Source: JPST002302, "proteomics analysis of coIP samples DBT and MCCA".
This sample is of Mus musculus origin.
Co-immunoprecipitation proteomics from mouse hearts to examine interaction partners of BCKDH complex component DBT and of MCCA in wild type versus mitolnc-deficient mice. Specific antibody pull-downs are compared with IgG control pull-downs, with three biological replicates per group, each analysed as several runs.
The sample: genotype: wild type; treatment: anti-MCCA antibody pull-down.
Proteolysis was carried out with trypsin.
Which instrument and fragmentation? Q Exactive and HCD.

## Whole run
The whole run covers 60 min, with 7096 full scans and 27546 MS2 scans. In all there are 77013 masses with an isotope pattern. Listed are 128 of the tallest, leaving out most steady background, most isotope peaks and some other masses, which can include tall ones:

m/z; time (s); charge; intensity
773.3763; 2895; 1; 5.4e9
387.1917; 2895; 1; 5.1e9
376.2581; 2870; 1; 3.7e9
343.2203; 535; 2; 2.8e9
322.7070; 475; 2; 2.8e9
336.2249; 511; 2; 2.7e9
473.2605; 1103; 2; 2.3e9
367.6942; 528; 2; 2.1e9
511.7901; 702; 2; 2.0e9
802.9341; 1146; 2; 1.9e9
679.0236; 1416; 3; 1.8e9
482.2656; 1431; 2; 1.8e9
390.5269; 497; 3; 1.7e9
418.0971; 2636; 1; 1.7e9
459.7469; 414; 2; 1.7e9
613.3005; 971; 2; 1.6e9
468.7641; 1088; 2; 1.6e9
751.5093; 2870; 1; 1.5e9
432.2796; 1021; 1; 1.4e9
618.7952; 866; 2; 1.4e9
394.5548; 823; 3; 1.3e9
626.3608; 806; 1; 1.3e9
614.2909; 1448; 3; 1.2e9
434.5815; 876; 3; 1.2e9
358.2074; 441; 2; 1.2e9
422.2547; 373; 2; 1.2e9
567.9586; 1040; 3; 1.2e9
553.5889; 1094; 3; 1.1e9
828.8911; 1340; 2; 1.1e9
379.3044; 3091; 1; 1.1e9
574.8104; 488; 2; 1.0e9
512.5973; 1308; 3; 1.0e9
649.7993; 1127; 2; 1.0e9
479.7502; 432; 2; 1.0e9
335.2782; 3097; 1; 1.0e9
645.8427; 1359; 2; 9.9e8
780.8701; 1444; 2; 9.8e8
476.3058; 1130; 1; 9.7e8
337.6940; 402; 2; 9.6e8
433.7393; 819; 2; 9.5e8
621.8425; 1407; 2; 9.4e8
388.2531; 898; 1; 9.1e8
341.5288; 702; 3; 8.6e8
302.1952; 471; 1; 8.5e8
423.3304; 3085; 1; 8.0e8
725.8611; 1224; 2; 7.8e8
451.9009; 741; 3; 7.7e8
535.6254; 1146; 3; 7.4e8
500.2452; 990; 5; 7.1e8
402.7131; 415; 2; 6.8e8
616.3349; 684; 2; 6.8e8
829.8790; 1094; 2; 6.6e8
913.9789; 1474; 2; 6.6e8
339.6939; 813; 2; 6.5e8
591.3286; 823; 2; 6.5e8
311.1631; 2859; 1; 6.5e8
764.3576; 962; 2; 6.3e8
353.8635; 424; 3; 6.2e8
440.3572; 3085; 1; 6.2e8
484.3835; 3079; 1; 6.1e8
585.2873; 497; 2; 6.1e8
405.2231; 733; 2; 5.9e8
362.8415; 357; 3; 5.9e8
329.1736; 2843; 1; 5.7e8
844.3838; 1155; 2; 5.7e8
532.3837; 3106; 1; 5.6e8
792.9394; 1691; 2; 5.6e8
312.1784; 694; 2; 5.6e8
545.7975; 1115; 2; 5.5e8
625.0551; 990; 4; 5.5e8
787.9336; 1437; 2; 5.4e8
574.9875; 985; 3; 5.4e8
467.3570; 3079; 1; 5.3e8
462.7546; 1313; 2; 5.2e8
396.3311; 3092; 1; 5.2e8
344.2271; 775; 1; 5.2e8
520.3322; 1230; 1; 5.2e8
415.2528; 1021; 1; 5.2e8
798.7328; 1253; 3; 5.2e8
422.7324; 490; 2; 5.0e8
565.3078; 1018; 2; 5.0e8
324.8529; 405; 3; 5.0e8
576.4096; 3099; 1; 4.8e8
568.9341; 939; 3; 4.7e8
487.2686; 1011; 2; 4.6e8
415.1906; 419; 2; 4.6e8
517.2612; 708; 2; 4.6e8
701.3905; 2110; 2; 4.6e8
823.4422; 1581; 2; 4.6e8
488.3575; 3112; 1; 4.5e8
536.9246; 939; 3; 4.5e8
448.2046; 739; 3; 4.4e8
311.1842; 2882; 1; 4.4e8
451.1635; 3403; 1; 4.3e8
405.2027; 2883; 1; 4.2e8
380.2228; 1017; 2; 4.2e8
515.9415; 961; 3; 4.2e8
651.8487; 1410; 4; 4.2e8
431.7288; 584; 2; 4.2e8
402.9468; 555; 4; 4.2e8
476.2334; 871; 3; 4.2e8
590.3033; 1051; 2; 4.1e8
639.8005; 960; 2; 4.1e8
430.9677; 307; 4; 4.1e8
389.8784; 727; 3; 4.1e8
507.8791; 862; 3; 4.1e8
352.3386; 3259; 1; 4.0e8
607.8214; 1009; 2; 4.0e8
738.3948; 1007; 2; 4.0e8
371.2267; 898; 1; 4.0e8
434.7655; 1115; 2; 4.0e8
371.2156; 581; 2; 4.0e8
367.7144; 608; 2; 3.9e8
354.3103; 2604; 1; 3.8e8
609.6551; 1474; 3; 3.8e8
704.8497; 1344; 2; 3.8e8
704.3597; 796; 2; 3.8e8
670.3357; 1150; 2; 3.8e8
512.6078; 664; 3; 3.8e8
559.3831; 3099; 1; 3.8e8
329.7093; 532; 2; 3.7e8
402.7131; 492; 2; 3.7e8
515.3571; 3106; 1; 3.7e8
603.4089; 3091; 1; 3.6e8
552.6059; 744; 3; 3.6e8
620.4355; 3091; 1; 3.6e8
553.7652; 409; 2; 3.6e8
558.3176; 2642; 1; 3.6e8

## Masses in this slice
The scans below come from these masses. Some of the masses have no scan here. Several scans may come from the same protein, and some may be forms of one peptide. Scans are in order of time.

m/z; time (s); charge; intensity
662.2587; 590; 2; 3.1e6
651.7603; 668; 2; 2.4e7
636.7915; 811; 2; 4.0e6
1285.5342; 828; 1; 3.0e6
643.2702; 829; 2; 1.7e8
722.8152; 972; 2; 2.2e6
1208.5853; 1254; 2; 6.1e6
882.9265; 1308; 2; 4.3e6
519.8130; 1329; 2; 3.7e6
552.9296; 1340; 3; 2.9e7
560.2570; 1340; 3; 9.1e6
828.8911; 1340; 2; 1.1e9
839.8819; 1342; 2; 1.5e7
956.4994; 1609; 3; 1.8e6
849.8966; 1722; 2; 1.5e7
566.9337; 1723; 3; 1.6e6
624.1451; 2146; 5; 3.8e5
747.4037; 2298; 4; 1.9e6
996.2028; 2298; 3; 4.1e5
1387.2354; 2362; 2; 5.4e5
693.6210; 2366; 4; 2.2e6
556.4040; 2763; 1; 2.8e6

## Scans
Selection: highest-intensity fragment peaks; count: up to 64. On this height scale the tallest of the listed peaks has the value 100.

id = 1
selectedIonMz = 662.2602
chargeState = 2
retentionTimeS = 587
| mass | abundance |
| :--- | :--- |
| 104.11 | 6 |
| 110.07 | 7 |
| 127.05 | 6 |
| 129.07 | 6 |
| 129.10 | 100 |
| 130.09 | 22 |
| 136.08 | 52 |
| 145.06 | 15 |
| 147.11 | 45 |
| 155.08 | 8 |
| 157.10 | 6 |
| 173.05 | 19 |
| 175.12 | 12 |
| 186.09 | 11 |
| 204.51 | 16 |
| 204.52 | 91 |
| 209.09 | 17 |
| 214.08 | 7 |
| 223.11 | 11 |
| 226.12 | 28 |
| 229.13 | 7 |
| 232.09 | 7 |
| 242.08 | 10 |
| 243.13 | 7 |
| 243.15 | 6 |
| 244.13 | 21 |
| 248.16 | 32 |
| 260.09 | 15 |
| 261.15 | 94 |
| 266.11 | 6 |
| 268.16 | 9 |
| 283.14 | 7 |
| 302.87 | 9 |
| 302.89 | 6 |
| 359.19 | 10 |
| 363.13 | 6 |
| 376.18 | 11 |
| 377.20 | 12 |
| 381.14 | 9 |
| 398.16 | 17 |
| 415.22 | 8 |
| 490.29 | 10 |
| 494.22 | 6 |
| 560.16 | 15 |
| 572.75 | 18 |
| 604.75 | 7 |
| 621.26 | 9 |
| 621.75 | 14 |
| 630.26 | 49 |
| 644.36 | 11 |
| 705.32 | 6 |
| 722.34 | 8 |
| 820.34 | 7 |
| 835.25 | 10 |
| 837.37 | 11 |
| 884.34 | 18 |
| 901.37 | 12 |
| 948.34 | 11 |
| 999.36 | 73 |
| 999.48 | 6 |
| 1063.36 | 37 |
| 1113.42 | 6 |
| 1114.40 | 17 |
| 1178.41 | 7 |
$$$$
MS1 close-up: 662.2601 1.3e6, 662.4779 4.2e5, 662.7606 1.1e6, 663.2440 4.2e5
Peak identities: 147.11 -> y1+ +K | 261.15 -> y2+ +N | 376.18 -> y3+ +D | 901.37 -> y7+ | 604.75 -> y10++ +GSY | 173.05 -> b2+ +DG | 260.09 -> b3+ +S | 560.16 -> b5+ +YD(na) | 835.25 -> b7+ +M(ox)Q | 948.34 -> b8+ +I | 1063.36 -> b9+ +D | 129.10 -> y1-H2O+ | 130.09 -> y1-NH3+ | 243.15 -> y2-H2O+ | 244.13 -> y2-NH3+ | 837.37 -> y7-CH4SO+ | 884.34 -> y7-NH3+ | 572.75 -> y10-CH4SO++ | 242.08 -> b3-H2O+ | 999.36 -> b9-CH4SO+ | 1113.42 -> b10-CH4SO+ | 145.06 -> a2+ | 232.09 -> a3+ | 630.26 -> precursor-CH4SO++ | 136.08 -> Imm-Y
Plausible peptides:
1) DGSYDM(ox)QIDNK plus a sodium ion in place of a proton (+21.982 Da), site not determined (prob. 0.90)
From: Methylcrotonoyl-CoA carboxylase subunit alpha, mitochondrial (Mccc1, Q99MR8)

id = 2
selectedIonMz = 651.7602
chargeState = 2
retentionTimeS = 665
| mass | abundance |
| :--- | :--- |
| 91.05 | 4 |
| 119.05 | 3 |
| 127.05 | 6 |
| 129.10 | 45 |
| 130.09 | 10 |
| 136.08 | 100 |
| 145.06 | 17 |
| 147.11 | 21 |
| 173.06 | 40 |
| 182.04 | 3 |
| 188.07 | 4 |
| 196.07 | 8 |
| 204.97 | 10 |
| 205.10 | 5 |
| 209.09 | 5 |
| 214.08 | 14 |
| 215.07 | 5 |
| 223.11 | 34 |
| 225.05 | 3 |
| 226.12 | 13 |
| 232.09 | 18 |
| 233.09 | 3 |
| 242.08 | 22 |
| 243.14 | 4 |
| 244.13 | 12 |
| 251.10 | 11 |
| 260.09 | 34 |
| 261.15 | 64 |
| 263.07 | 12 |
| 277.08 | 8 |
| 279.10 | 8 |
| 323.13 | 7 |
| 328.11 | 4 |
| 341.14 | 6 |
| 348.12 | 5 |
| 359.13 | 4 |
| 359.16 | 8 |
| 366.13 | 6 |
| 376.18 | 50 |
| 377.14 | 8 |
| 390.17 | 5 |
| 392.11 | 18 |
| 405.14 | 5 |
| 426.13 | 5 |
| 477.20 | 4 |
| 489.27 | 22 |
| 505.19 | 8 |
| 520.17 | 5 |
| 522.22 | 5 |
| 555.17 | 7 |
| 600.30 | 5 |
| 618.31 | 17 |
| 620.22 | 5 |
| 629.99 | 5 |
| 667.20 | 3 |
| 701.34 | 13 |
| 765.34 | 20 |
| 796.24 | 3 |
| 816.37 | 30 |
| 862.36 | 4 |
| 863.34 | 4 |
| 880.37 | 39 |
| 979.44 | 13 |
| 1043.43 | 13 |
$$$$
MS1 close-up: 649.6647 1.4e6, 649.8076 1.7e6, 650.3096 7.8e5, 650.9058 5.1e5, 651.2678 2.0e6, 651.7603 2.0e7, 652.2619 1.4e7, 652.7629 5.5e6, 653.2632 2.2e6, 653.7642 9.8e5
Compared with scan 1, the neutral mass is about 21.00 Da lighter. The peaks in common include scan 1's b2+, b3+, y1+, y2+ and y3+. Shifted by that mass: that scan's y7+ to 880.37.
Peak identities: 147.11 -> y1+ +K | 261.15 -> y2+ +N | 376.18 -> y3+ +D | 489.27 -> y4+ +I | 618.31 -> y5+ +Q(deam) | 765.34 -> y6+ +M(ox) | 880.37 -> y7+ +D | 1043.43 -> y8+ +Y | 522.22 -> y8++ | 173.06 -> b2+ +DG | 260.09 -> b3+ +S | 129.10 -> y1-H2O+ | 130.09 -> y1-NH3+ | 243.14 -> y2-H2O+ | 244.13 -> y2-NH3+ | 359.16 -> y3-NH3+ | 600.30 -> y5-H2O+ | 701.34 -> y6-CH4SO+ | 816.37 -> y7-CH4SO+ | 862.36 -> y7-H2O+ | 863.34 -> y7-NH3+ | 979.44 -> y8-CH4SO+ | 242.08 -> b3-H2O+ | 405.14 -> b4-H2O+ | 520.17 -> b5-H2O+ | 667.20 -> b6-H2O+ | 796.24 -> b7-H2O+ | 145.06 -> a2+ | 232.09 -> a3+ | 223.11 -> int SY-CO | 233.09 -> int SY-H2O | 251.10 -> int SY | 263.07 -> int DM(ox) | 277.08 -> int M(ox)Q(deam) | 279.10 -> int YD | 348.12 -> int SYD-H2O | 366.13 -> int SYD | 390.17 -> int M(ox)Q(deam)I | 392.11 -> int DM(ox)Q(deam) | 426.13 -> int YDM(ox) | 505.19 -> int DM(ox)Q(deam)I | 555.17 -> int YDM(ox)Q(deam) | 136.08 -> Imm-Y
Plausible peptides:
1) DGSYDM(ox)Q(deam)IDNK (prob. 0.99)
From: Methylcrotonoyl-CoA carboxylase subunit alpha, mitochondrial (Mccc1, Q99MR8)

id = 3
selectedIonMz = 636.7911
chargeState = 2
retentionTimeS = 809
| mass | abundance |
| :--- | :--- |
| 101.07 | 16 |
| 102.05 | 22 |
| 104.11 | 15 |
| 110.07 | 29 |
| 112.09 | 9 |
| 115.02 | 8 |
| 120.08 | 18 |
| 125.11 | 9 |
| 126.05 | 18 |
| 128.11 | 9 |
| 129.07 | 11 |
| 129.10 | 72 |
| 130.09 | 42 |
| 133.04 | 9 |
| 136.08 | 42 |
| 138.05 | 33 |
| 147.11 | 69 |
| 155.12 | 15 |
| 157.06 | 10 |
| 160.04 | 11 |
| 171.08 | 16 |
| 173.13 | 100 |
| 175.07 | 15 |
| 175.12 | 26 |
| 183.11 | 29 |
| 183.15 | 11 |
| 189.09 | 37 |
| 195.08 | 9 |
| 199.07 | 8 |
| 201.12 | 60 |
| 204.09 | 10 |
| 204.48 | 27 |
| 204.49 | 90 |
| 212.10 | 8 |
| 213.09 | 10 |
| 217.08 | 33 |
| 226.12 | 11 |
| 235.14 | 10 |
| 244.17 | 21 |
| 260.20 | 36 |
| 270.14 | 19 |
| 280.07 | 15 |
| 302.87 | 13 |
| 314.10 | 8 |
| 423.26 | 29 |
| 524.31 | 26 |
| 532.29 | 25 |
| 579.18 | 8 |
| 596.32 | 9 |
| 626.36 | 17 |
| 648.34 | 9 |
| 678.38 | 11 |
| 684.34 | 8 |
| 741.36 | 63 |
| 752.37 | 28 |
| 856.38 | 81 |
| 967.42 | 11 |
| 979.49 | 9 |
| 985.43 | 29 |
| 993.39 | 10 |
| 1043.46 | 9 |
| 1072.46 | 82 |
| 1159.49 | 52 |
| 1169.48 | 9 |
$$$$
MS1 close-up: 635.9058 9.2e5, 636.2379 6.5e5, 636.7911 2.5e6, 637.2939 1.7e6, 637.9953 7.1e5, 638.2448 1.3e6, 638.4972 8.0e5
Peak identities: 147.11 -> y1+ +K | 260.20 -> y2+ +L | 423.26 -> y3+ +Y | 524.31 -> y4+ +T | 684.34 -> y5+ +C(cam) | 741.36 -> y6+ +G | 856.38 -> y7+ +D | 985.43 -> y8+ +E | 1072.46 -> y9+ +S | 1159.49 -> y10+ +S | 201.12 -> b2+ +LS | 129.10 -> y1-H2O+ | 130.09 -> y1-NH3+ | 967.42 -> y8-H2O+ | 183.11 -> b2-H2O+ | 270.14 -> b3-H2O+ | 173.13 -> a2+ | 157.06 -> int SS-H2O | 175.07 -> int SS | 189.09 -> int SE-CO | 199.07 -> int SE-H2O | 217.08 -> int SE | 102.05 -> Imm-E | 133.04 -> Imm-C(cam) | 136.08 -> Imm-Y
Plausible peptides:
1) LSSEDGC(cam)TYLK (prob. 0.99)
From: Methylcrotonoyl-CoA carboxylase subunit alpha, mitochondrial (Mccc1, Q99MR8)

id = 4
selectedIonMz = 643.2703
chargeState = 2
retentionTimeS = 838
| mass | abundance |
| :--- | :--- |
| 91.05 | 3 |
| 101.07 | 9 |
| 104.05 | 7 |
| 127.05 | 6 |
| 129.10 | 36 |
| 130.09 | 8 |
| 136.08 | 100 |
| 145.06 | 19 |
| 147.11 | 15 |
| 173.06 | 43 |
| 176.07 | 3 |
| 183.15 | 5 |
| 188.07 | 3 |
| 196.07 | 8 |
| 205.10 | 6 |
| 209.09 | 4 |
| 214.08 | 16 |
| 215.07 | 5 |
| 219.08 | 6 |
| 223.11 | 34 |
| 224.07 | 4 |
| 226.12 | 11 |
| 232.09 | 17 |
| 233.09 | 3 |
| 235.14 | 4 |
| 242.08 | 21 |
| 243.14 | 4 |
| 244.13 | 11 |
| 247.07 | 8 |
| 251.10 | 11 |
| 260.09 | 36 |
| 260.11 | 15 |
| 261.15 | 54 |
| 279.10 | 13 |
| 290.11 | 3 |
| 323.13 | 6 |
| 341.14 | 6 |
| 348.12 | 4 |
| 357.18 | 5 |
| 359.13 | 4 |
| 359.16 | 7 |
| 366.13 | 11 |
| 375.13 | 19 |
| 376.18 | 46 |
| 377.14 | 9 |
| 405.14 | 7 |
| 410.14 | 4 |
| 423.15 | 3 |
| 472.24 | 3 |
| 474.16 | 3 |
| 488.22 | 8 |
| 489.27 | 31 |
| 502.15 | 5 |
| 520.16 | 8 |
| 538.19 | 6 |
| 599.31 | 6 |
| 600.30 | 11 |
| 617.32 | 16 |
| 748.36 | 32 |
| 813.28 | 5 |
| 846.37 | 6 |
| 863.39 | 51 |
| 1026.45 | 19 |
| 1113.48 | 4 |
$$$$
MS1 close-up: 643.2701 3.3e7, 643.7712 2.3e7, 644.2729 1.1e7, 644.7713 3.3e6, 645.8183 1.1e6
Compared with scan 2, the neutral mass is about 16.98 Da lighter. Recurring here: scan 2's b2+, b3+, y1+, y2+, y3+ and y4+. Moved by the same mass: scan 2's y6+ to 748.36, y7+ to 863.39, y8+ to 1026.45.
Peak identities: 147.11 -> y1+ +K | 261.15 -> y2+ +N | 376.18 -> y3+ +D | 489.27 -> y4+ +I | 617.32 -> y5+ +Q | 748.36 -> y6+ +M | 863.39 -> y7+ +D | 1026.45 -> y8+ +Y | 1113.48 -> y9+ +S | 173.06 -> b2+ +DG | 260.09 -> b3+ +S | 423.15 -> b4+ +Y | 129.10 -> y1-H2O+ | 130.09 -> y1-NH3+ | 243.14 -> y2-H2O+ | 244.13 -> y2-NH3+ | 359.16 -> y3-NH3+ | 472.24 -> y4-NH3+ | 599.31 -> y5-H2O+ | 600.30 -> y5-NH3+ | 846.37 -> y7-NH3+ | 242.08 -> b3-H2O+ | 405.14 -> b4-H2O+ | 520.16 -> b5-H2O+ | 145.06 -> a2+ | 232.09 -> a3+ | 219.08 -> int DM-CO | 223.11 -> int SY-CO | 233.09 -> int SY-H2O | 247.07 -> int DM | 251.10 -> int SY | 260.11 -> int MQ | 279.10 -> int YD | 348.12 -> int SYD-H2O | 357.18 -> int QID | 366.13 -> int SYD | 375.13 -> int DMQ | 410.14 -> int YDM | 488.22 -> int DMQI | 101.07 -> Imm-Q | 104.05 -> Imm-M | 136.08 -> Imm-Y
Plausible peptides:
1) DGSYDMQIDNK (prob. 0.99)
From: Methylcrotonoyl-CoA carboxylase subunit alpha, mitochondrial (Mccc1, Q99MR8)

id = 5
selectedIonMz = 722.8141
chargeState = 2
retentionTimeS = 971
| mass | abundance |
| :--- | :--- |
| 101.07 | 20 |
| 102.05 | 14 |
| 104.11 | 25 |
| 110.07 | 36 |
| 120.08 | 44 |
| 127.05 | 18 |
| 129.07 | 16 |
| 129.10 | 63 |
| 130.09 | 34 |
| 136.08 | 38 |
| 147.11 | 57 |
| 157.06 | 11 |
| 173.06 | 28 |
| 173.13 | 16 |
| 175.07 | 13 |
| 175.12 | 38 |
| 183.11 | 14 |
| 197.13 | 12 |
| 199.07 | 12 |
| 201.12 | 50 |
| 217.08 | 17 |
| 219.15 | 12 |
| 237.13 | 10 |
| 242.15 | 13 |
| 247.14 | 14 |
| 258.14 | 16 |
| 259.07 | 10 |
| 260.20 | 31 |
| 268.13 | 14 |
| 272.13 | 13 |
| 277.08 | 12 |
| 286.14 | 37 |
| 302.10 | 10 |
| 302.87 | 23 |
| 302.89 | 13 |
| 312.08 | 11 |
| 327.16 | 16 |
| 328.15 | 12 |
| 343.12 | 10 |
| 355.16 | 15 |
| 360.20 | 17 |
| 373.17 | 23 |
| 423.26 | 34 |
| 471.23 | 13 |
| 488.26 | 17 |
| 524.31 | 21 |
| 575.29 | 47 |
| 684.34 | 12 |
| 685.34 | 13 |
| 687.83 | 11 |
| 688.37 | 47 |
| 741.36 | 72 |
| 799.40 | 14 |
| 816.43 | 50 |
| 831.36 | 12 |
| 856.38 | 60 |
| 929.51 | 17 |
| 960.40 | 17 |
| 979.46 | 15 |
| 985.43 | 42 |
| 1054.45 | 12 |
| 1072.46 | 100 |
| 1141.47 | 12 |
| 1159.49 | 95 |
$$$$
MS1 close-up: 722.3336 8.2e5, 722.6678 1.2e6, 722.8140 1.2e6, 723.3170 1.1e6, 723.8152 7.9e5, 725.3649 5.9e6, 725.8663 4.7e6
Compared with scan 3, the neutral mass is about 172.05 Da heavier. Shared peaks include that scan's y3+, y4+, y5+, y6+, y7+, y8+, y9+ and y10+. Moved by the same mass: that scan's b2+ to 373.17 (b4+ here).
Peak identities: 147.11 -> y1+ +K | 260.20 -> y2+ +L | 423.26 -> y3+ +Y | 524.31 -> y4+ +T | 684.34 -> y5+ +C(cam) | 741.36 -> y6+ +G | 856.38 -> y7+ +D | 985.43 -> y8+ +E | 1072.46 -> y9+ +S | 1159.49 -> y10+ +S | 173.06 -> b2+ +GD | 286.14 -> b3+ +L | 373.17 -> b4+ +S | 129.10 -> y1-H2O+ | 130.09 -> y1-NH3+ | 1054.45 -> y9-H2O+ | 1141.47 -> y10-H2O+ | 268.13 -> b3-H2O+ | 355.16 -> b4-H2O+ | 258.14 -> a3+ | 157.06 -> int SS-H2O | 173.13 -> int LS-CO | 175.07 -> int SS | 183.11 -> int LS-H2O | 199.07 -> int SE-H2O | 201.12 -> int LS | 217.08 -> int SE | 302.10 -> int EDG | 102.05 -> Imm-E | 136.08 -> Imm-Y
Plausible peptides:
1) GDLSSEDGC(cam)TYLK (prob. 0.99)
From: Methylcrotonoyl-CoA carboxylase subunit alpha, mitochondrial (Mccc1, Q99MR8)

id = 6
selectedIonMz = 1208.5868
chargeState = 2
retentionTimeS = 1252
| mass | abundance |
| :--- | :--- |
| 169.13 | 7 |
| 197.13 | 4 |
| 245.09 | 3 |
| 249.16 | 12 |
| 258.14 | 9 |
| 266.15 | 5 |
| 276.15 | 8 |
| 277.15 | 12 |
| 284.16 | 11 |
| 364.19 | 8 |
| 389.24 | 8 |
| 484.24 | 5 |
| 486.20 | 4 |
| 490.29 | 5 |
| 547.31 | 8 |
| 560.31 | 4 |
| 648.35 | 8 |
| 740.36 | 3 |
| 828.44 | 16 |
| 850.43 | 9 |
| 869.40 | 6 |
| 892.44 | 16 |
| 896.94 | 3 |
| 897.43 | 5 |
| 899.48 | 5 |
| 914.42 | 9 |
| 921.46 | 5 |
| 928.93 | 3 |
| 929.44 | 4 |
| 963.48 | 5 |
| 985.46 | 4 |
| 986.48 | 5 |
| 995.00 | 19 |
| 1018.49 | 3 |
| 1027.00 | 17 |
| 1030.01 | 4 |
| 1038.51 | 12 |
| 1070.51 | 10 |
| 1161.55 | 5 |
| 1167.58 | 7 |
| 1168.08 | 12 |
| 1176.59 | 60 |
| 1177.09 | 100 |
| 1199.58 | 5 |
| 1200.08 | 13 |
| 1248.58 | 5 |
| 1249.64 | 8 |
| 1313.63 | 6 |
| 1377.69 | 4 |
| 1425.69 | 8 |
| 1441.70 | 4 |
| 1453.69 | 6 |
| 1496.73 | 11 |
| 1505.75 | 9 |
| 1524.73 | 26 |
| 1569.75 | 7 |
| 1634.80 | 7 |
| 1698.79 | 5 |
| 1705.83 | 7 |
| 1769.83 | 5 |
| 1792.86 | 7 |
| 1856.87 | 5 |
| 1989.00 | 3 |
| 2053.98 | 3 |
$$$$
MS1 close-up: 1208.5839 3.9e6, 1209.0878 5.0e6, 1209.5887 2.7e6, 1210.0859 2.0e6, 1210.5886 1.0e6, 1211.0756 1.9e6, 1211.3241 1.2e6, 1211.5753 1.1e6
Peak identities: none
Plausible peptides: no confident match

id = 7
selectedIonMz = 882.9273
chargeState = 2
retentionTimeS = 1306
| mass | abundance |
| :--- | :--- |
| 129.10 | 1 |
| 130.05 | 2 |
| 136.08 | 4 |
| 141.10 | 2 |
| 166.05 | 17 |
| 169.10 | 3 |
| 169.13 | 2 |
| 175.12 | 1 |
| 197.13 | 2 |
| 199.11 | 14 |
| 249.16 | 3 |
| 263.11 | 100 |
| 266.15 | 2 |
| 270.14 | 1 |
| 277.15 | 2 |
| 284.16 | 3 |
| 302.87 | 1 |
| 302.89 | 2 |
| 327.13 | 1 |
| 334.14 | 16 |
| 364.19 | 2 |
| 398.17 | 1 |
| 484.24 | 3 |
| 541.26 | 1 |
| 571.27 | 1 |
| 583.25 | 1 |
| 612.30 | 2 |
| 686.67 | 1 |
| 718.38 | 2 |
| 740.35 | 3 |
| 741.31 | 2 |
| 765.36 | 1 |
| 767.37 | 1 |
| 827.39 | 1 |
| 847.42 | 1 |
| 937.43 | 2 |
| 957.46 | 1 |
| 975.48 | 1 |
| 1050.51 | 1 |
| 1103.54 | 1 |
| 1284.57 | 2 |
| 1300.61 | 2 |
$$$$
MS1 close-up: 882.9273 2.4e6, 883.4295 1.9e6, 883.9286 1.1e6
Peak identities: 166.05 -> y1+ +M(ox) | 263.11 -> y2+ +P | 334.14 -> y3+ +A | 277.15 -> b2+ +YL | 364.19 -> b3+ +S | 718.38 -> b7+ | 847.42 -> b8+ +E | 975.48 -> b10+ +GA | 1103.54 -> b11+ +Q | 199.11 -> y2-CH4SO+ | 270.14 -> y3-CH4SO+ | 957.46 -> b10-H2O+ | 1300.61 -> b14-H2O+ | 249.16 -> a2+ | 141.10 -> int AP-CO | 169.10 -> int AP | 169.13 -> int PV-CO | 197.13 -> int PV | 266.15 -> int SPV-H2O | 284.16 -> int SPV | 484.24 -> int PVSAE | 541.26 -> int PVSAEG | 136.08 -> Imm-Y
Plausible peptides:
1) YLSPVSAEGAQGGTIAPM(ox) (prob. 0.95)
From: Methylcrotonoyl-CoA carboxylase subunit alpha, mitochondrial (Mccc1, Q99MR8)

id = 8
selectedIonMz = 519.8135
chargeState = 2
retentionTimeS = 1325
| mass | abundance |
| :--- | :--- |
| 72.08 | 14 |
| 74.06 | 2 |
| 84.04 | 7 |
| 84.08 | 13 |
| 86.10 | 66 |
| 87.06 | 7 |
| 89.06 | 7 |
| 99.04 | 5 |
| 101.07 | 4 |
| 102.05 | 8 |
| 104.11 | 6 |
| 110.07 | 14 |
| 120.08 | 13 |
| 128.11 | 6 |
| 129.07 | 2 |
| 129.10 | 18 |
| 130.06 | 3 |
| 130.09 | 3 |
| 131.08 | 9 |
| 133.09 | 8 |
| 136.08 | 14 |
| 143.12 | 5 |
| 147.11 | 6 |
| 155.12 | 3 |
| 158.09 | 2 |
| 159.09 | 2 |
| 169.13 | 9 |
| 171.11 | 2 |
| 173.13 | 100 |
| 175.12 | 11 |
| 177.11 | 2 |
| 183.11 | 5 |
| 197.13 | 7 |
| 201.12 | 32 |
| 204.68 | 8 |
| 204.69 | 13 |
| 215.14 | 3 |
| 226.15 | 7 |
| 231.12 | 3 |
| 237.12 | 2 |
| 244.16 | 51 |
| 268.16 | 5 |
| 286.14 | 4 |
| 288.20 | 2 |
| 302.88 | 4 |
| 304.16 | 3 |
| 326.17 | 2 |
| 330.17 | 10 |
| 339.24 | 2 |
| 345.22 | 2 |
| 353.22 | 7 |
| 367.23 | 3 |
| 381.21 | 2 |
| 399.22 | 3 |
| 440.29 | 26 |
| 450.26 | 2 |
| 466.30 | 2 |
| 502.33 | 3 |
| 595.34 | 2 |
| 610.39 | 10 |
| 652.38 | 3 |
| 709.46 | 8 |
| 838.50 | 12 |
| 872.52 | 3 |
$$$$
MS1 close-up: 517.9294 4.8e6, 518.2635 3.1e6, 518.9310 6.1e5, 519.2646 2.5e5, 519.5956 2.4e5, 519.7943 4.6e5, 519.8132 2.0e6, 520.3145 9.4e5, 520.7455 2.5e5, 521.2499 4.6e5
Peak identities: 147.11 -> y1+ +K | 244.16 -> y2+ +P | 440.29 -> y4+ +PV | 610.39 -> y6+ +GI | 709.46 -> y7+ +V | 838.50 -> y8+ +E | 201.12 -> b2+ +SI | 330.17 -> b3+ +E | 129.10 -> y1-H2O+ | 130.09 -> y1-NH3+ | 226.15 -> y2-H2O+ | 183.11 -> b2-H2O+ | 173.13 -> a2+ | 143.12 -> int GI-CO | 169.13 -> int PV-CO | 171.11 -> int GI | 197.13 -> int PV | 268.16 -> int GIP | 286.14 -> int EVG | 367.23 -> int VGIP | 399.22 -> int IEVG | 72.08 -> Imm-V | 84.04 -> Imm-E-H2O | 84.08 -> Imm-K-NH3 | 86.10 -> Imm-L/I | 102.05 -> Imm-E
Plausible peptides:
1) SIEVGIPVPK (prob. 0.99)
From: Methylcrotonoyl-CoA carboxylase subunit alpha, mitochondrial (Mccc1, Q99MR8)

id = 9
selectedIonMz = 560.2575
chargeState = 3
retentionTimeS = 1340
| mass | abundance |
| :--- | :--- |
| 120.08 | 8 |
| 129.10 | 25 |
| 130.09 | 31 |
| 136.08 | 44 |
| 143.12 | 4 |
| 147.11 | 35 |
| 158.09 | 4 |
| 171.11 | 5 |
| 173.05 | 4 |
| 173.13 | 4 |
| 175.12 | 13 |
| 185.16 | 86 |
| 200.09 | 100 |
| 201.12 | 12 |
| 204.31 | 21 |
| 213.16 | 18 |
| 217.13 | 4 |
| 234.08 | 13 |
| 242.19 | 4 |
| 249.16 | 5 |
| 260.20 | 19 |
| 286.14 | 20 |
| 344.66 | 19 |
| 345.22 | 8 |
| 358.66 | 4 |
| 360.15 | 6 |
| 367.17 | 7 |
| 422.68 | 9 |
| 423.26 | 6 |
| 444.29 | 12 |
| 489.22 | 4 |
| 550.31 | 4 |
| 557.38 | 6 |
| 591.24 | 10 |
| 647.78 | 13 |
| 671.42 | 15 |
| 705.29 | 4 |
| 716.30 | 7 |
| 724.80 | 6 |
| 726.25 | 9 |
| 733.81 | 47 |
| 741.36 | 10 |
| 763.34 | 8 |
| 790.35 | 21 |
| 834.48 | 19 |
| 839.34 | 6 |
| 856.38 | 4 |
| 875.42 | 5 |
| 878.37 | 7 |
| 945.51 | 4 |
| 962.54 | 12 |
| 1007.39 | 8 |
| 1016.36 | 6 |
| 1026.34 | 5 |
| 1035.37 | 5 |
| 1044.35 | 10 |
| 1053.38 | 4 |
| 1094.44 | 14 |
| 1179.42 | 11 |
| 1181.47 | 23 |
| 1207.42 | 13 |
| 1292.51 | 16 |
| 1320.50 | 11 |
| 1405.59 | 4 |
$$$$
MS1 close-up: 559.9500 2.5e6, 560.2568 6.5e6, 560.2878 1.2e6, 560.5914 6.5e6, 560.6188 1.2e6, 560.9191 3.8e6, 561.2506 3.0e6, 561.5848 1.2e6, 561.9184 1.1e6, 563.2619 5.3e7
Compared with scan 5, the neutral mass is about 234.14 Da heavier. Recurring here: scan 5's y1+, y2+, y3+ and y6+.
Peak identities: 147.11 -> y1+ +K | 260.20 -> y2+ +L | 423.26 -> y3+ +Y | 741.36 -> y6+ +GC(cam)T | 878.37 -> y7+ +D(na) | 1094.44 -> y9+ +SE | 1181.47 -> y10+ +S | 591.24 -> y10++ | 647.78 -> y11++ +L | 705.29 -> y12++ +D | 733.81 -> y13++ +G | 790.35 -> y14++ +L | 213.16 -> b2+ +VL | 129.10 -> y1-H2O+ | 130.09 -> y1-NH3+ | 724.80 -> y13-H2O++ | 185.16 -> a2+ | 242.19 -> a3+ | 143.12 -> int LG-CO | 171.11 -> int LG | 173.05 -> int GD | 173.13 -> int LS-CO | 201.12 -> int LS | 286.14 -> int LGD | 136.08 -> Imm-Y
Plausible peptides:
1) VLGDLSSEDGC(cam)TYLK with a sodium ion in place of a proton (+21.982 Da) (unlocalised) (prob. 0.90)
From: Methylcrotonoyl-CoA carboxylase subunit alpha, mitochondrial (Mccc1, Q99MR8)

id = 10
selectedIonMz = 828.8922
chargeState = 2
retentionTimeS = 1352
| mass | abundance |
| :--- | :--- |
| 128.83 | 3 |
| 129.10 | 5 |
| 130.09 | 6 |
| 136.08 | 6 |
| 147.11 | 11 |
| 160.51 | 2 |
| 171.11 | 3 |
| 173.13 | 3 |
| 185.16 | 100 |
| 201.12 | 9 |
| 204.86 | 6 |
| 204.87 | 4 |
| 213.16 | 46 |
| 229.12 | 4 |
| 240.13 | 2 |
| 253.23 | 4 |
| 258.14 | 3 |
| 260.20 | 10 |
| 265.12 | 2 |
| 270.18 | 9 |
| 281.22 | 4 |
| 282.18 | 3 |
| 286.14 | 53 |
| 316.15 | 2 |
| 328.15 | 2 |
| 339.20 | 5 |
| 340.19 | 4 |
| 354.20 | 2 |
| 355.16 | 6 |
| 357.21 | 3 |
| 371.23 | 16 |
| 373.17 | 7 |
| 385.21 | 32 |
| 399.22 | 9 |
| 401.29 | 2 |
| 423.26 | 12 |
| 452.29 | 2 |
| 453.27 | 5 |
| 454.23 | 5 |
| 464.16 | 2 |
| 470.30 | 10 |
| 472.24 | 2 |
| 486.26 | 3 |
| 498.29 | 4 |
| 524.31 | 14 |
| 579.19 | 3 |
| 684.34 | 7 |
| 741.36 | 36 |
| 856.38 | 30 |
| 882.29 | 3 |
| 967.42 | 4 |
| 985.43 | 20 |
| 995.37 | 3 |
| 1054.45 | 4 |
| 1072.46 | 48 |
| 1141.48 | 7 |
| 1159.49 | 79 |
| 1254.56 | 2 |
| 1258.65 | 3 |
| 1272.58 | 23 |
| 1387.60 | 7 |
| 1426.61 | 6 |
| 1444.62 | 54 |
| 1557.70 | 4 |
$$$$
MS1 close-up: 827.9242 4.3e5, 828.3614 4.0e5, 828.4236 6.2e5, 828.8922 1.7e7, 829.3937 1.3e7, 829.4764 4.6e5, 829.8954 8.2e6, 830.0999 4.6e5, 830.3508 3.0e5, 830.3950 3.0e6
Compared with scan 9, the neutral mass is about 21.98 Da lighter. Recurring here: that scan's b2+, y1+, y2+, y3+ and y6+. Moved by the same mass: scan 9's y7+ to 856.38, y9+ to 1072.46, y10+ to 1159.49.
Peak identities: 147.11 -> y1+ +K | 260.20 -> y2+ +L | 423.26 -> y3+ +Y | 524.31 -> y4+ +T | 684.34 -> y5+ +C(cam) | 741.36 -> y6+ +G | 856.38 -> y7+ +D | 985.43 -> y8+ +E | 1072.46 -> y9+ +S | 1159.49 -> y10+ +S | 1272.58 -> y11+ +L | 1387.60 -> y12+ +D | 1444.62 -> y13+ +G | 1557.70 -> y14+ +L | 213.16 -> b2+ +VL | 270.18 -> b3+ +G | 385.21 -> b4+ +D | 498.29 -> b5+ +L | 129.10 -> y1-H2O+ | 130.09 -> y1-NH3+ | 967.42 -> y8-H2O+ | 1054.45 -> y9-H2O+ | 1141.48 -> y10-H2O+ | 1254.56 -> y11-H2O+ | 1426.61 -> y13-H2O+ | 185.16 -> a2+ | 357.21 -> a4+ | 470.30 -> a5+ | 171.11 -> int LG | 173.13 -> int LS-CO | 201.12 -> int LS | 229.12 -> int DL | 265.12 -> int TY | 286.14 -> int LGD | 316.15 -> int DLS | 373.17 -> int GDLS | 399.22 -> int LGDL | 136.08 -> Imm-Y
Plausible peptides:
1) VLGDLSSEDGC(cam)TYLK (prob. 0.99)
From: Methylcrotonoyl-CoA carboxylase subunit alpha, mitochondrial (Mccc1, Q99MR8)

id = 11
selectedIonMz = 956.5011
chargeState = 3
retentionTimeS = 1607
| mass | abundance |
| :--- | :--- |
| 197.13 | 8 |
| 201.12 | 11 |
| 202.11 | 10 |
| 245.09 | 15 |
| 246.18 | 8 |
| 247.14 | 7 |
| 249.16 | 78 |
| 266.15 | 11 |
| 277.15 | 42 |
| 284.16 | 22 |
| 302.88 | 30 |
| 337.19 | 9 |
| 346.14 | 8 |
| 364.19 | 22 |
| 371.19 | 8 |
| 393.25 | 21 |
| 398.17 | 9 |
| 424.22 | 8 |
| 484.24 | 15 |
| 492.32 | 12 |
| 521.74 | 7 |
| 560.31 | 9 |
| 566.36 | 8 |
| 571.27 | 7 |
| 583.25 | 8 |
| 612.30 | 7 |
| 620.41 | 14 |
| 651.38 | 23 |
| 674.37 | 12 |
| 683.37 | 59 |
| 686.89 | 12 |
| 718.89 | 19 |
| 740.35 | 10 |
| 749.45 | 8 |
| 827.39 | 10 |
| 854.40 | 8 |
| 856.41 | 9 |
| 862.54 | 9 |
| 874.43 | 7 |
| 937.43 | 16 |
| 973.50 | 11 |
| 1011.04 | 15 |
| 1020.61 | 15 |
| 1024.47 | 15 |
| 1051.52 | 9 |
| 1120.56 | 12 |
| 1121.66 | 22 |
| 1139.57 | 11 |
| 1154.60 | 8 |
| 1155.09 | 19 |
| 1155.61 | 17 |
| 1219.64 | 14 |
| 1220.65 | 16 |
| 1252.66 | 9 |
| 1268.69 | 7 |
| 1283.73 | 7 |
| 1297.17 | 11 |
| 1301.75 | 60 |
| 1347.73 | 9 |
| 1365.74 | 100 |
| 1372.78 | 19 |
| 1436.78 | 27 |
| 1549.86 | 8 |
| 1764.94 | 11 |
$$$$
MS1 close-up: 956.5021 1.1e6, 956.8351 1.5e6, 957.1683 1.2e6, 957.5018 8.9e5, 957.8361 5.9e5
Against scan 7, this peptide measures about 1102.64 Da heavier. Shared peaks include scan 7's b2+ and b3+. Moved by the same mass: that scan's y1+ to 1268.69 (y11+ here), y2+ to 1365.74 (y12+ here), y3+ to 1436.78 (y13+ here).
Peak identities: 246.18 -> y2+ +VK | 393.25 -> y3+ +F | 197.13 -> y3++ | 492.32 -> y4+ +V | 620.41 -> y5+ +K | 749.45 -> y6+ +E | 862.54 -> y7+ +I | 1020.61 -> y9+ +GT | 1121.66 -> y10+ +T | 1268.69 -> y11+ +M(ox) | 1365.74 -> y12+ +P | 683.37 -> y12++ | 1436.78 -> y13+ +A | 718.89 -> y13++ | 1549.86 -> y14+ +I | 1764.94 -> y17+ +GGT | 1011.04 -> y20++ +GAQ | 1154.60 -> y23++ +SAE | 1252.66 -> y25++ +PV | 277.15 -> b2+ +YL | 364.19 -> b3+ +S | 560.31 -> b5+ +PV | 1301.75 -> y12-CH4SO+ | 1347.73 -> y12-H2O+ | 651.38 -> y12-CH4SO++ | 674.37 -> y12-H2O++ | 1372.78 -> y13-CH4SO+ | 686.89 -> y13-CH4SO++ | 249.16 -> a2+ | 201.12 -> int LS | 245.09 -> int PM(ox) | 247.14 -> int VF | 266.15 -> int SPV-H2O | 284.16 -> int SPV | 346.14 -> int PM(ox)T | 371.19 -> int SPVS | 484.24 -> int PVSAE
Plausible peptides:
1) YLSPVSAEGAQGGTIAPM(ox)TGTIEKVFVK (prob. 0.99)
From: Methylcrotonoyl-CoA carboxylase subunit alpha, mitochondrial (Mccc1, Q99MR8)

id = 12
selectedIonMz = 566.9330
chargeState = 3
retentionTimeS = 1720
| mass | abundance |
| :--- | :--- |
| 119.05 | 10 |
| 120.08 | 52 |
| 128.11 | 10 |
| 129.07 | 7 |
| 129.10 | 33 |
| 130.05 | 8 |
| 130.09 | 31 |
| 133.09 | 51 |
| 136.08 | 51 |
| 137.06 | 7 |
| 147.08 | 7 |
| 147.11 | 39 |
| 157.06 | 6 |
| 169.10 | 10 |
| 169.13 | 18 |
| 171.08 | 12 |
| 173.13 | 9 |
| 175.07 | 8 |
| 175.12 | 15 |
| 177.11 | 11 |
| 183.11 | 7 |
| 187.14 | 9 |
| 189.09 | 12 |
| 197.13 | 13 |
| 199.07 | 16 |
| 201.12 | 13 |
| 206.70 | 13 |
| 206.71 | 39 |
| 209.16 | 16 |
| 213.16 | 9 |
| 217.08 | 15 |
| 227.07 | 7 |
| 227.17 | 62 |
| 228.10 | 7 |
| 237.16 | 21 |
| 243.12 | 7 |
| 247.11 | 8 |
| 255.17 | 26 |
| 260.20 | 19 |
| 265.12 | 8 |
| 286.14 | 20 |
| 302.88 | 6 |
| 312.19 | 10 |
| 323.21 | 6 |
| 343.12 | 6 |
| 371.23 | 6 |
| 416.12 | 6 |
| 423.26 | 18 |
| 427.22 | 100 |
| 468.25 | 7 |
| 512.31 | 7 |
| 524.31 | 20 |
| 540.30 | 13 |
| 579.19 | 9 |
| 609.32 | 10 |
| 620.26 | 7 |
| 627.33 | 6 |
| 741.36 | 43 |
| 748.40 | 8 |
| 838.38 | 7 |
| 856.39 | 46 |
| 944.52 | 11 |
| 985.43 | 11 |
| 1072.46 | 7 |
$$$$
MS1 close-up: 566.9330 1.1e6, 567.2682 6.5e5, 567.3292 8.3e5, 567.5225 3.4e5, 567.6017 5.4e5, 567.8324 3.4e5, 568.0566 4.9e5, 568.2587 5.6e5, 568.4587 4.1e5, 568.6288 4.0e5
Compared with scan 10, this peptide measures about 42.01 Da heavier. The peaks in common include that scan's y1+, y2+, y3+, y4+, y6+, y7+, y8+ and y9+. Moved by the same mass: scan 10's b2+ to 255.17, b3+ to 312.19, b4+ to 427.22, b5+ to 540.30.
Peak identities: 147.11 -> y1+ +K | 260.20 -> y2+ +L | 423.26 -> y3+ +Y | 524.31 -> y4+ +T | 741.36 -> y6+ +GC(cam) | 856.39 -> y7+ +D | 985.43 -> y8+ +E | 1072.46 -> y9+ +S | 255.17 -> b2+ +(ac)-VL | 312.19 -> b3+ +G | 427.22 -> b4+ +D | 540.30 -> b5+ +L | 627.33 -> b6+ +S | 129.10 -> y1-H2O+ | 130.09 -> y1-NH3+ | 838.38 -> y7-H2O+ | 237.16 -> b2-H2O+ | 609.32 -> b6-H2O+ | 227.17 -> a2+ | 512.31 -> a5+ | 147.08 -> int SS-CO | 157.06 -> int SS-H2O | 173.13 -> int LS-CO | 175.07 -> int SS | 183.11 -> int LS-H2O | 189.09 -> int SE-CO | 199.07 -> int SE-H2O | 201.12 -> int LS | 217.08 -> int SE | 247.11 -> int TY-H2O | 265.12 -> int TY | 286.14 -> int LGD | 136.08 -> Imm-Y
Plausible peptides:
1) (ac)-VLGDLSSEDGC(cam)TYLK (prob. 0.85)
2) another sequence or form (prob. 0.15)
From: Methylcrotonoyl-CoA carboxylase subunit alpha, mitochondrial (Mccc1, Q99MR8)

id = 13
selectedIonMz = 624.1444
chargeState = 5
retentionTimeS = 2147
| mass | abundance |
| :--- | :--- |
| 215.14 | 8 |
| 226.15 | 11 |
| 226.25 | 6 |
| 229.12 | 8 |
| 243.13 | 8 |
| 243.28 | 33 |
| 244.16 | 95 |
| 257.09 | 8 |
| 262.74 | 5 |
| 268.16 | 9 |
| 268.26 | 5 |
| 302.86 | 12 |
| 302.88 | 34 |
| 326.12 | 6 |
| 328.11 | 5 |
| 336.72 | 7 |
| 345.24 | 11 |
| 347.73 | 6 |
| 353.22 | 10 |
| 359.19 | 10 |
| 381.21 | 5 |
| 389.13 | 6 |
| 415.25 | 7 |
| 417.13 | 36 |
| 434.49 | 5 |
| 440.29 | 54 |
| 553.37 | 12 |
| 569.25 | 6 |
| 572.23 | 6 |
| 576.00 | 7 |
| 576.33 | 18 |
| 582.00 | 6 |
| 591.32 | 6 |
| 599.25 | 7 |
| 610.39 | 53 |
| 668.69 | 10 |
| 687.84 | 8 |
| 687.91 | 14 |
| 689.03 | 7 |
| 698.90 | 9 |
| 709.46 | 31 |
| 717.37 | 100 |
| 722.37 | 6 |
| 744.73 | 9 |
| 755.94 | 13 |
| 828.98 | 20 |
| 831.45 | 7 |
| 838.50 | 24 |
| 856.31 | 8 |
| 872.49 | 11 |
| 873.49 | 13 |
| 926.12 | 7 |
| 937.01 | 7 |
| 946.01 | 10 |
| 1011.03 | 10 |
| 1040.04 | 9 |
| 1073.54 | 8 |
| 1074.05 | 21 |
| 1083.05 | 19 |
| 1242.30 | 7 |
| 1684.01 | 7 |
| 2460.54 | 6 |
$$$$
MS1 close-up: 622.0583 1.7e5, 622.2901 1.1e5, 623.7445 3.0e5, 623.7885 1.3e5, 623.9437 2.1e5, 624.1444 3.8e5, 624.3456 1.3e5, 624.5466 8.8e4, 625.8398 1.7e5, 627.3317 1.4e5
Peak identities: 244.16 -> y2+ +PK | 440.29 -> y4+ +PV | 553.37 -> y5+ +I | 610.39 -> y6+ +G | 709.46 -> y7+ +V | 838.50 -> y8+ +E | 698.90 -> b12++ | 828.98 -> b14++ +LF | 872.49 -> b15++ +S | 582.00 -> b15+++ | 946.01 -> b16++ +M(ox) | 226.15 -> y2-H2O+ | 937.01 -> b16-H2O++ | 1073.54 -> b19-H2O++ | 268.16 -> int GIP | 1074.05 -> b19-H2O++ isotope
Plausible peptides:
1) KSKFILLDNTVHLFSM(ox)EGSIEVGIPVPK with an M+2 precursor (prob. 0.90)
From: Methylcrotonoyl-CoA carboxylase subunit alpha, mitochondrial (Mccc1, Q99MR8)

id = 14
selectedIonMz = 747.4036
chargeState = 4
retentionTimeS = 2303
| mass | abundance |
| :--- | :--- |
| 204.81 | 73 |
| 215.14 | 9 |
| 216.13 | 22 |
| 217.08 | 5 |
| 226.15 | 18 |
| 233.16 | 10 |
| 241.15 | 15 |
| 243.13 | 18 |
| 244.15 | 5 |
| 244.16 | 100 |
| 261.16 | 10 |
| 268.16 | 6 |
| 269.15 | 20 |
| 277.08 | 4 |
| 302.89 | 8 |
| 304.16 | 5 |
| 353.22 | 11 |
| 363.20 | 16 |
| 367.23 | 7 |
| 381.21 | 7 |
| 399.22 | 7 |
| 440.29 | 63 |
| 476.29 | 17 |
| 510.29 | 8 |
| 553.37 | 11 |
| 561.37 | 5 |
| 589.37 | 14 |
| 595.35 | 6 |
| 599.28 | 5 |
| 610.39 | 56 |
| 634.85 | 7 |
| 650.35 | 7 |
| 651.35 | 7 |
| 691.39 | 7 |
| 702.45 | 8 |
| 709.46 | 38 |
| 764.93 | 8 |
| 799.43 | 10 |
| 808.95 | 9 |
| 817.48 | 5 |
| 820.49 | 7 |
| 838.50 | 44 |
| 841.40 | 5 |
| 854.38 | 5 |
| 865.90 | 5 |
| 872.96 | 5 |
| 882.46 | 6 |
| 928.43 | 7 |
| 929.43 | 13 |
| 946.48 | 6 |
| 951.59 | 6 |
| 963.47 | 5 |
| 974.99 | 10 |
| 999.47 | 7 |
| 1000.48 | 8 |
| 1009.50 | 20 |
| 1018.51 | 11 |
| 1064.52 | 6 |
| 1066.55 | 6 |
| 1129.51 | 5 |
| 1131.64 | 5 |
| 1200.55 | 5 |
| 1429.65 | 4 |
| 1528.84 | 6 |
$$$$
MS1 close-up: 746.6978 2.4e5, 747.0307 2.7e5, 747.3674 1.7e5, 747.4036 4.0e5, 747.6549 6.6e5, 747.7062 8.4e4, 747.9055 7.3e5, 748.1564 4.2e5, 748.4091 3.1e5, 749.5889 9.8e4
Relative to scan 8, this peptide measures about 1947.97 Da heavier. Recurring here: scan 8's y2+, y4+, y6+, y7+ and y8+.
Peak identities: 244.16 -> y2+ +PK | 440.29 -> y4+ +PV | 553.37 -> y5+ +I | 610.39 -> y6+ +G | 709.46 -> y7+ +V | 838.50 -> y8+ +E | 951.59 -> y9+ +I | 216.13 -> b2+ +SK | 363.20 -> b3+ +F | 476.29 -> b4+ +I | 589.37 -> b5+ +L | 702.45 -> b6+ +L | 817.48 -> b7+ +D | 1131.64 -> b10+ +NTV | 634.85 -> b11++ +H | 691.39 -> b12++ +L | 1528.84 -> b13+ +F | 764.93 -> b13++ | 510.29 -> b13+++ | 946.48 -> b16++ +SM(ox)E | 974.99 -> b17++ +G | 1018.51 -> b18++ +S | 226.15 -> y2-H2O+ | 820.49 -> y8-H2O+ | 799.43 -> b14-H2O++ | 872.96 -> b15-H2O++ | 1009.50 -> b18-H2O++ | 1066.55 -> b19-NH3++ | 561.37 -> a5+ | 215.14 -> int IE-CO | 233.16 -> int FI-CO | 243.13 -> int IE | 261.16 -> int FI | 268.16 -> int GIP | 277.08 -> int M(ox)E | 367.23 -> int VGIP | 399.22 -> int IEVG
Plausible peptides:
1) SKFILLDNTVHLFSM(ox)EGSIEVGIPVPK (prob. 0.99)
From: Methylcrotonoyl-CoA carboxylase subunit alpha, mitochondrial (Mccc1, Q99MR8)

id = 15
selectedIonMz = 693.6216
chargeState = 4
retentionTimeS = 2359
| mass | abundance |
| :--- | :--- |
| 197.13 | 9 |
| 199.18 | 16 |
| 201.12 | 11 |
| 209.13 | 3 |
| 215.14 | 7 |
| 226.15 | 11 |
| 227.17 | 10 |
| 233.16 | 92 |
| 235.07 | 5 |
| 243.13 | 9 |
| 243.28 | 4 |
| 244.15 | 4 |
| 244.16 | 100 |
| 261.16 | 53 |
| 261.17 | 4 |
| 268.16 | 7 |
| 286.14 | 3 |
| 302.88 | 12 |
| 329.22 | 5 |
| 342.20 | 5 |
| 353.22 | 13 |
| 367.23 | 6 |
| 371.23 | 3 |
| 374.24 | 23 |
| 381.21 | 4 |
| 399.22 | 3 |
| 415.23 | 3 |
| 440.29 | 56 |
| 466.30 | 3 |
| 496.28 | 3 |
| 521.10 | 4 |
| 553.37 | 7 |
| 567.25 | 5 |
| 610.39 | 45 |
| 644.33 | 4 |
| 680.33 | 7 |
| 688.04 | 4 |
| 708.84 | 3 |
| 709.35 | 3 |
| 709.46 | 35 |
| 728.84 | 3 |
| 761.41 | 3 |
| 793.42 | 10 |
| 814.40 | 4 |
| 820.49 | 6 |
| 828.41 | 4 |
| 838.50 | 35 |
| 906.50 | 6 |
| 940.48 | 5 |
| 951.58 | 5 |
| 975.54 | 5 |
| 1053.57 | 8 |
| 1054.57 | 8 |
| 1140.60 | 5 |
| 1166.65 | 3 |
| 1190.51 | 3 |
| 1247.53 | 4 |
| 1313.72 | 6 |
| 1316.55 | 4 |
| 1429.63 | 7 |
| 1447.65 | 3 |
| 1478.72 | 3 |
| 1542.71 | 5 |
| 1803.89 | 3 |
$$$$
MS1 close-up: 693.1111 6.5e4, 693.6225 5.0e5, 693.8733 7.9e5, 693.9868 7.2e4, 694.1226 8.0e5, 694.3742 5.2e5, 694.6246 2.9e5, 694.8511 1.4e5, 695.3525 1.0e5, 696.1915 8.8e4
Against scan 14, the neutral mass is about 215.13 Da lighter. Recurring here: that scan's y2+, y4+, y5+, y6+, y7+, y8+ and y9+. Moved by the same mass: scan 14's b4+ to 261.16 (b2+ here), b5+ to 374.24 (b3+ here), b13+ to 1313.72 (b11+ here).
Peak identities: 244.16 -> y2+ +PK | 440.29 -> y4+ +PV | 553.37 -> y5+ +I | 610.39 -> y6+ +G | 709.46 -> y7+ +V | 838.50 -> y8+ +E | 951.58 -> y9+ +I | 261.16 -> b2+ +FI | 374.24 -> b3+ +L | 1053.57 -> b9+ | 1166.65 -> b10+ +L | 1313.72 -> b11+ +F | 226.15 -> y2-H2O+ | 820.49 -> y8-H2O+ | 233.16 -> a2+ | 197.13 -> int PV | 199.18 -> int IL-CO | 201.12 -> int TV | 215.14 -> int IE-CO | 227.17 -> int IL | 235.07 -> int SM(ox) | 243.13 -> int IE | 268.16 -> int GIP | 286.14 -> int EVG | 342.20 -> int LLD | 367.23 -> int VGIP | 399.22 -> int IEVG | 1054.57 -> b9+ isotope
Plausible peptides:
1) FILLDNTVHLFSM(ox)EGSIEVGIPVPK (prob. 0.99)
From: Methylcrotonoyl-CoA carboxylase subunit alpha, mitochondrial (Mccc1, Q99MR8)

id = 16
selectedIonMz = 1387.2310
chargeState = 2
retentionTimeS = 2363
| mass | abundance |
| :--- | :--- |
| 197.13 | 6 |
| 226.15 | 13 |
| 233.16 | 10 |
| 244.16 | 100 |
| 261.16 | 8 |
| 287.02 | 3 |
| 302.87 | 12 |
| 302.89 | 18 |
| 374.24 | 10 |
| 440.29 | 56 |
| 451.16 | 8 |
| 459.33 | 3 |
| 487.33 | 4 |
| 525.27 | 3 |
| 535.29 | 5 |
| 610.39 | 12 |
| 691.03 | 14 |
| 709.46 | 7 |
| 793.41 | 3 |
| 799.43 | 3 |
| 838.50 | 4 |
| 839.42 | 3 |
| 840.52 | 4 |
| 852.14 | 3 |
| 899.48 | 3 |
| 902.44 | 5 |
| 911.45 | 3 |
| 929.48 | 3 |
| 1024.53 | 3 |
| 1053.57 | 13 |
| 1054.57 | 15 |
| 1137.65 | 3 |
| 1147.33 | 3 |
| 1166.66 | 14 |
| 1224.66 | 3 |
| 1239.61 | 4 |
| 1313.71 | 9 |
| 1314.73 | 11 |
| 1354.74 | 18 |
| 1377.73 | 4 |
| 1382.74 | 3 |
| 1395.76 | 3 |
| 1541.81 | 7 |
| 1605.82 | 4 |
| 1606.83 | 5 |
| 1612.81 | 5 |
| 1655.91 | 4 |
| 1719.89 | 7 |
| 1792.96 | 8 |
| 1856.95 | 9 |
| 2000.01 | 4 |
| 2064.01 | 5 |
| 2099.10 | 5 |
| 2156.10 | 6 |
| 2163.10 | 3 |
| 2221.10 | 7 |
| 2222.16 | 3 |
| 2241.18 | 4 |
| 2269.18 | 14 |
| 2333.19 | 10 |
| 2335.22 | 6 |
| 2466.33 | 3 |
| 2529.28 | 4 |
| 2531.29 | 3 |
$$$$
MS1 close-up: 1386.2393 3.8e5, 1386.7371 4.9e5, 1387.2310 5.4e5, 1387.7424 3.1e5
Peak identities: 244.16 -> y2+ +PK | 440.29 -> y4+ +PV | 610.39 -> y6+ +GI | 709.46 -> y7+ +V | 838.50 -> y8+ +E | 1605.82 -> y15+ | 261.16 -> b2+ +FI | 374.24 -> b3+ +L | 487.33 -> b4+ +L | 1053.57 -> b9+ | 1166.66 -> b10+ +L | 1313.71 -> b11+ +F | 226.15 -> y2-H2O+ | 1541.81 -> y15-CH4SO+ | 799.43 -> b7-H2O+ | 899.48 -> b8-NH3+ | 1382.74 -> b12-H2O+ | 233.16 -> a2+ | 459.33 -> a4+ | 1377.73 -> precursor-NH3++ | 197.13 -> int PV | 1054.57 -> b9+ isotope | 1314.73 -> b11+ isotope | 1606.83 -> y15+ isotope
Plausible peptides:
1) FILLDNTVHLFSM(ox)EGSIEVGIPVPK with an M+2 precursor (prob. 0.99)
From: Methylcrotonoyl-CoA carboxylase subunit alpha, mitochondrial (Mccc1, Q99MR8)

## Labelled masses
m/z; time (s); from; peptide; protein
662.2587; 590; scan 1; DGSYDM(ox)QIDNK and a sodium ion in place of a proton (+21.982 Da), position not fixed by the fragments; Mccc1
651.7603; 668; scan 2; DGSYDM(ox)Q(deam)IDNK; Mccc1
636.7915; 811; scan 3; LSSEDGC(cam)TYLK; Mccc1
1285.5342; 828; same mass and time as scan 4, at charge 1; DGSYDMQIDNK; Mccc1
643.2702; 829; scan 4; DGSYDMQIDNK; Mccc1
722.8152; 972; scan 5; GDLSSEDGC(cam)TYLK; Mccc1
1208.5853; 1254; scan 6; no label; -
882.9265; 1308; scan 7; YLSPVSAEGAQGGTIAPM(ox); Mccc1
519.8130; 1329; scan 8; SIEVGIPVPK; Mccc1
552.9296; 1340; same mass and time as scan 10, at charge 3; VLGDLSSEDGC(cam)TYLK; Mccc1
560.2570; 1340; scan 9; VLGDLSSEDGC(cam)TYLK, carrying a sodium ion in place of a proton (+21.982 Da) at an undetermined site; Mccc1
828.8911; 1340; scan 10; VLGDLSSEDGC(cam)TYLK; Mccc1
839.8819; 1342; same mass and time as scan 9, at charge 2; VLGDLSSEDGC(cam)TYLK with a sodium ion in place of a proton (+21.982 Da) (unlocalised); Mccc1
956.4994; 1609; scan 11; YLSPVSAEGAQGGTIAPM(ox)TGTIEKVFVK; Mccc1
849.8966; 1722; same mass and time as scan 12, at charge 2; (ac)-VLGDLSSEDGC(cam)TYLK; Mccc1
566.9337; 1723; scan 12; (ac)-VLGDLSSEDGC(cam)TYLK; Mccc1
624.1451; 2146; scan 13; KSKFILLDNTVHLFSM(ox)EGSIEVGIPVPK with an M+2 precursor; Mccc1
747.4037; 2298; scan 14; SKFILLDNTVHLFSM(ox)EGSIEVGIPVPK; Mccc1
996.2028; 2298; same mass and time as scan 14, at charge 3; SKFILLDNTVHLFSM(ox)EGSIEVGIPVPK; Mccc1
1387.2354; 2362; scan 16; FILLDNTVHLFSM(ox)EGSIEVGIPVPK with an M+2 precursor; Mccc1
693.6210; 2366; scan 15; FILLDNTVHLFSM(ox)EGSIEVGIPVPK; Mccc1
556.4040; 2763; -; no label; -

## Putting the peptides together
- Scans 1, 2, 3, 4, 5, 7, 8, 9, 10, 11, 12, 13, 14, 15 and 16: 10 peptides of Methylcrotonoyl-CoA carboxylase subunit alpha, mitochondrial (Mccc1, Q99MR8). These scans cover residues 567-577, 581-595 and 604-659 of its 717 residues.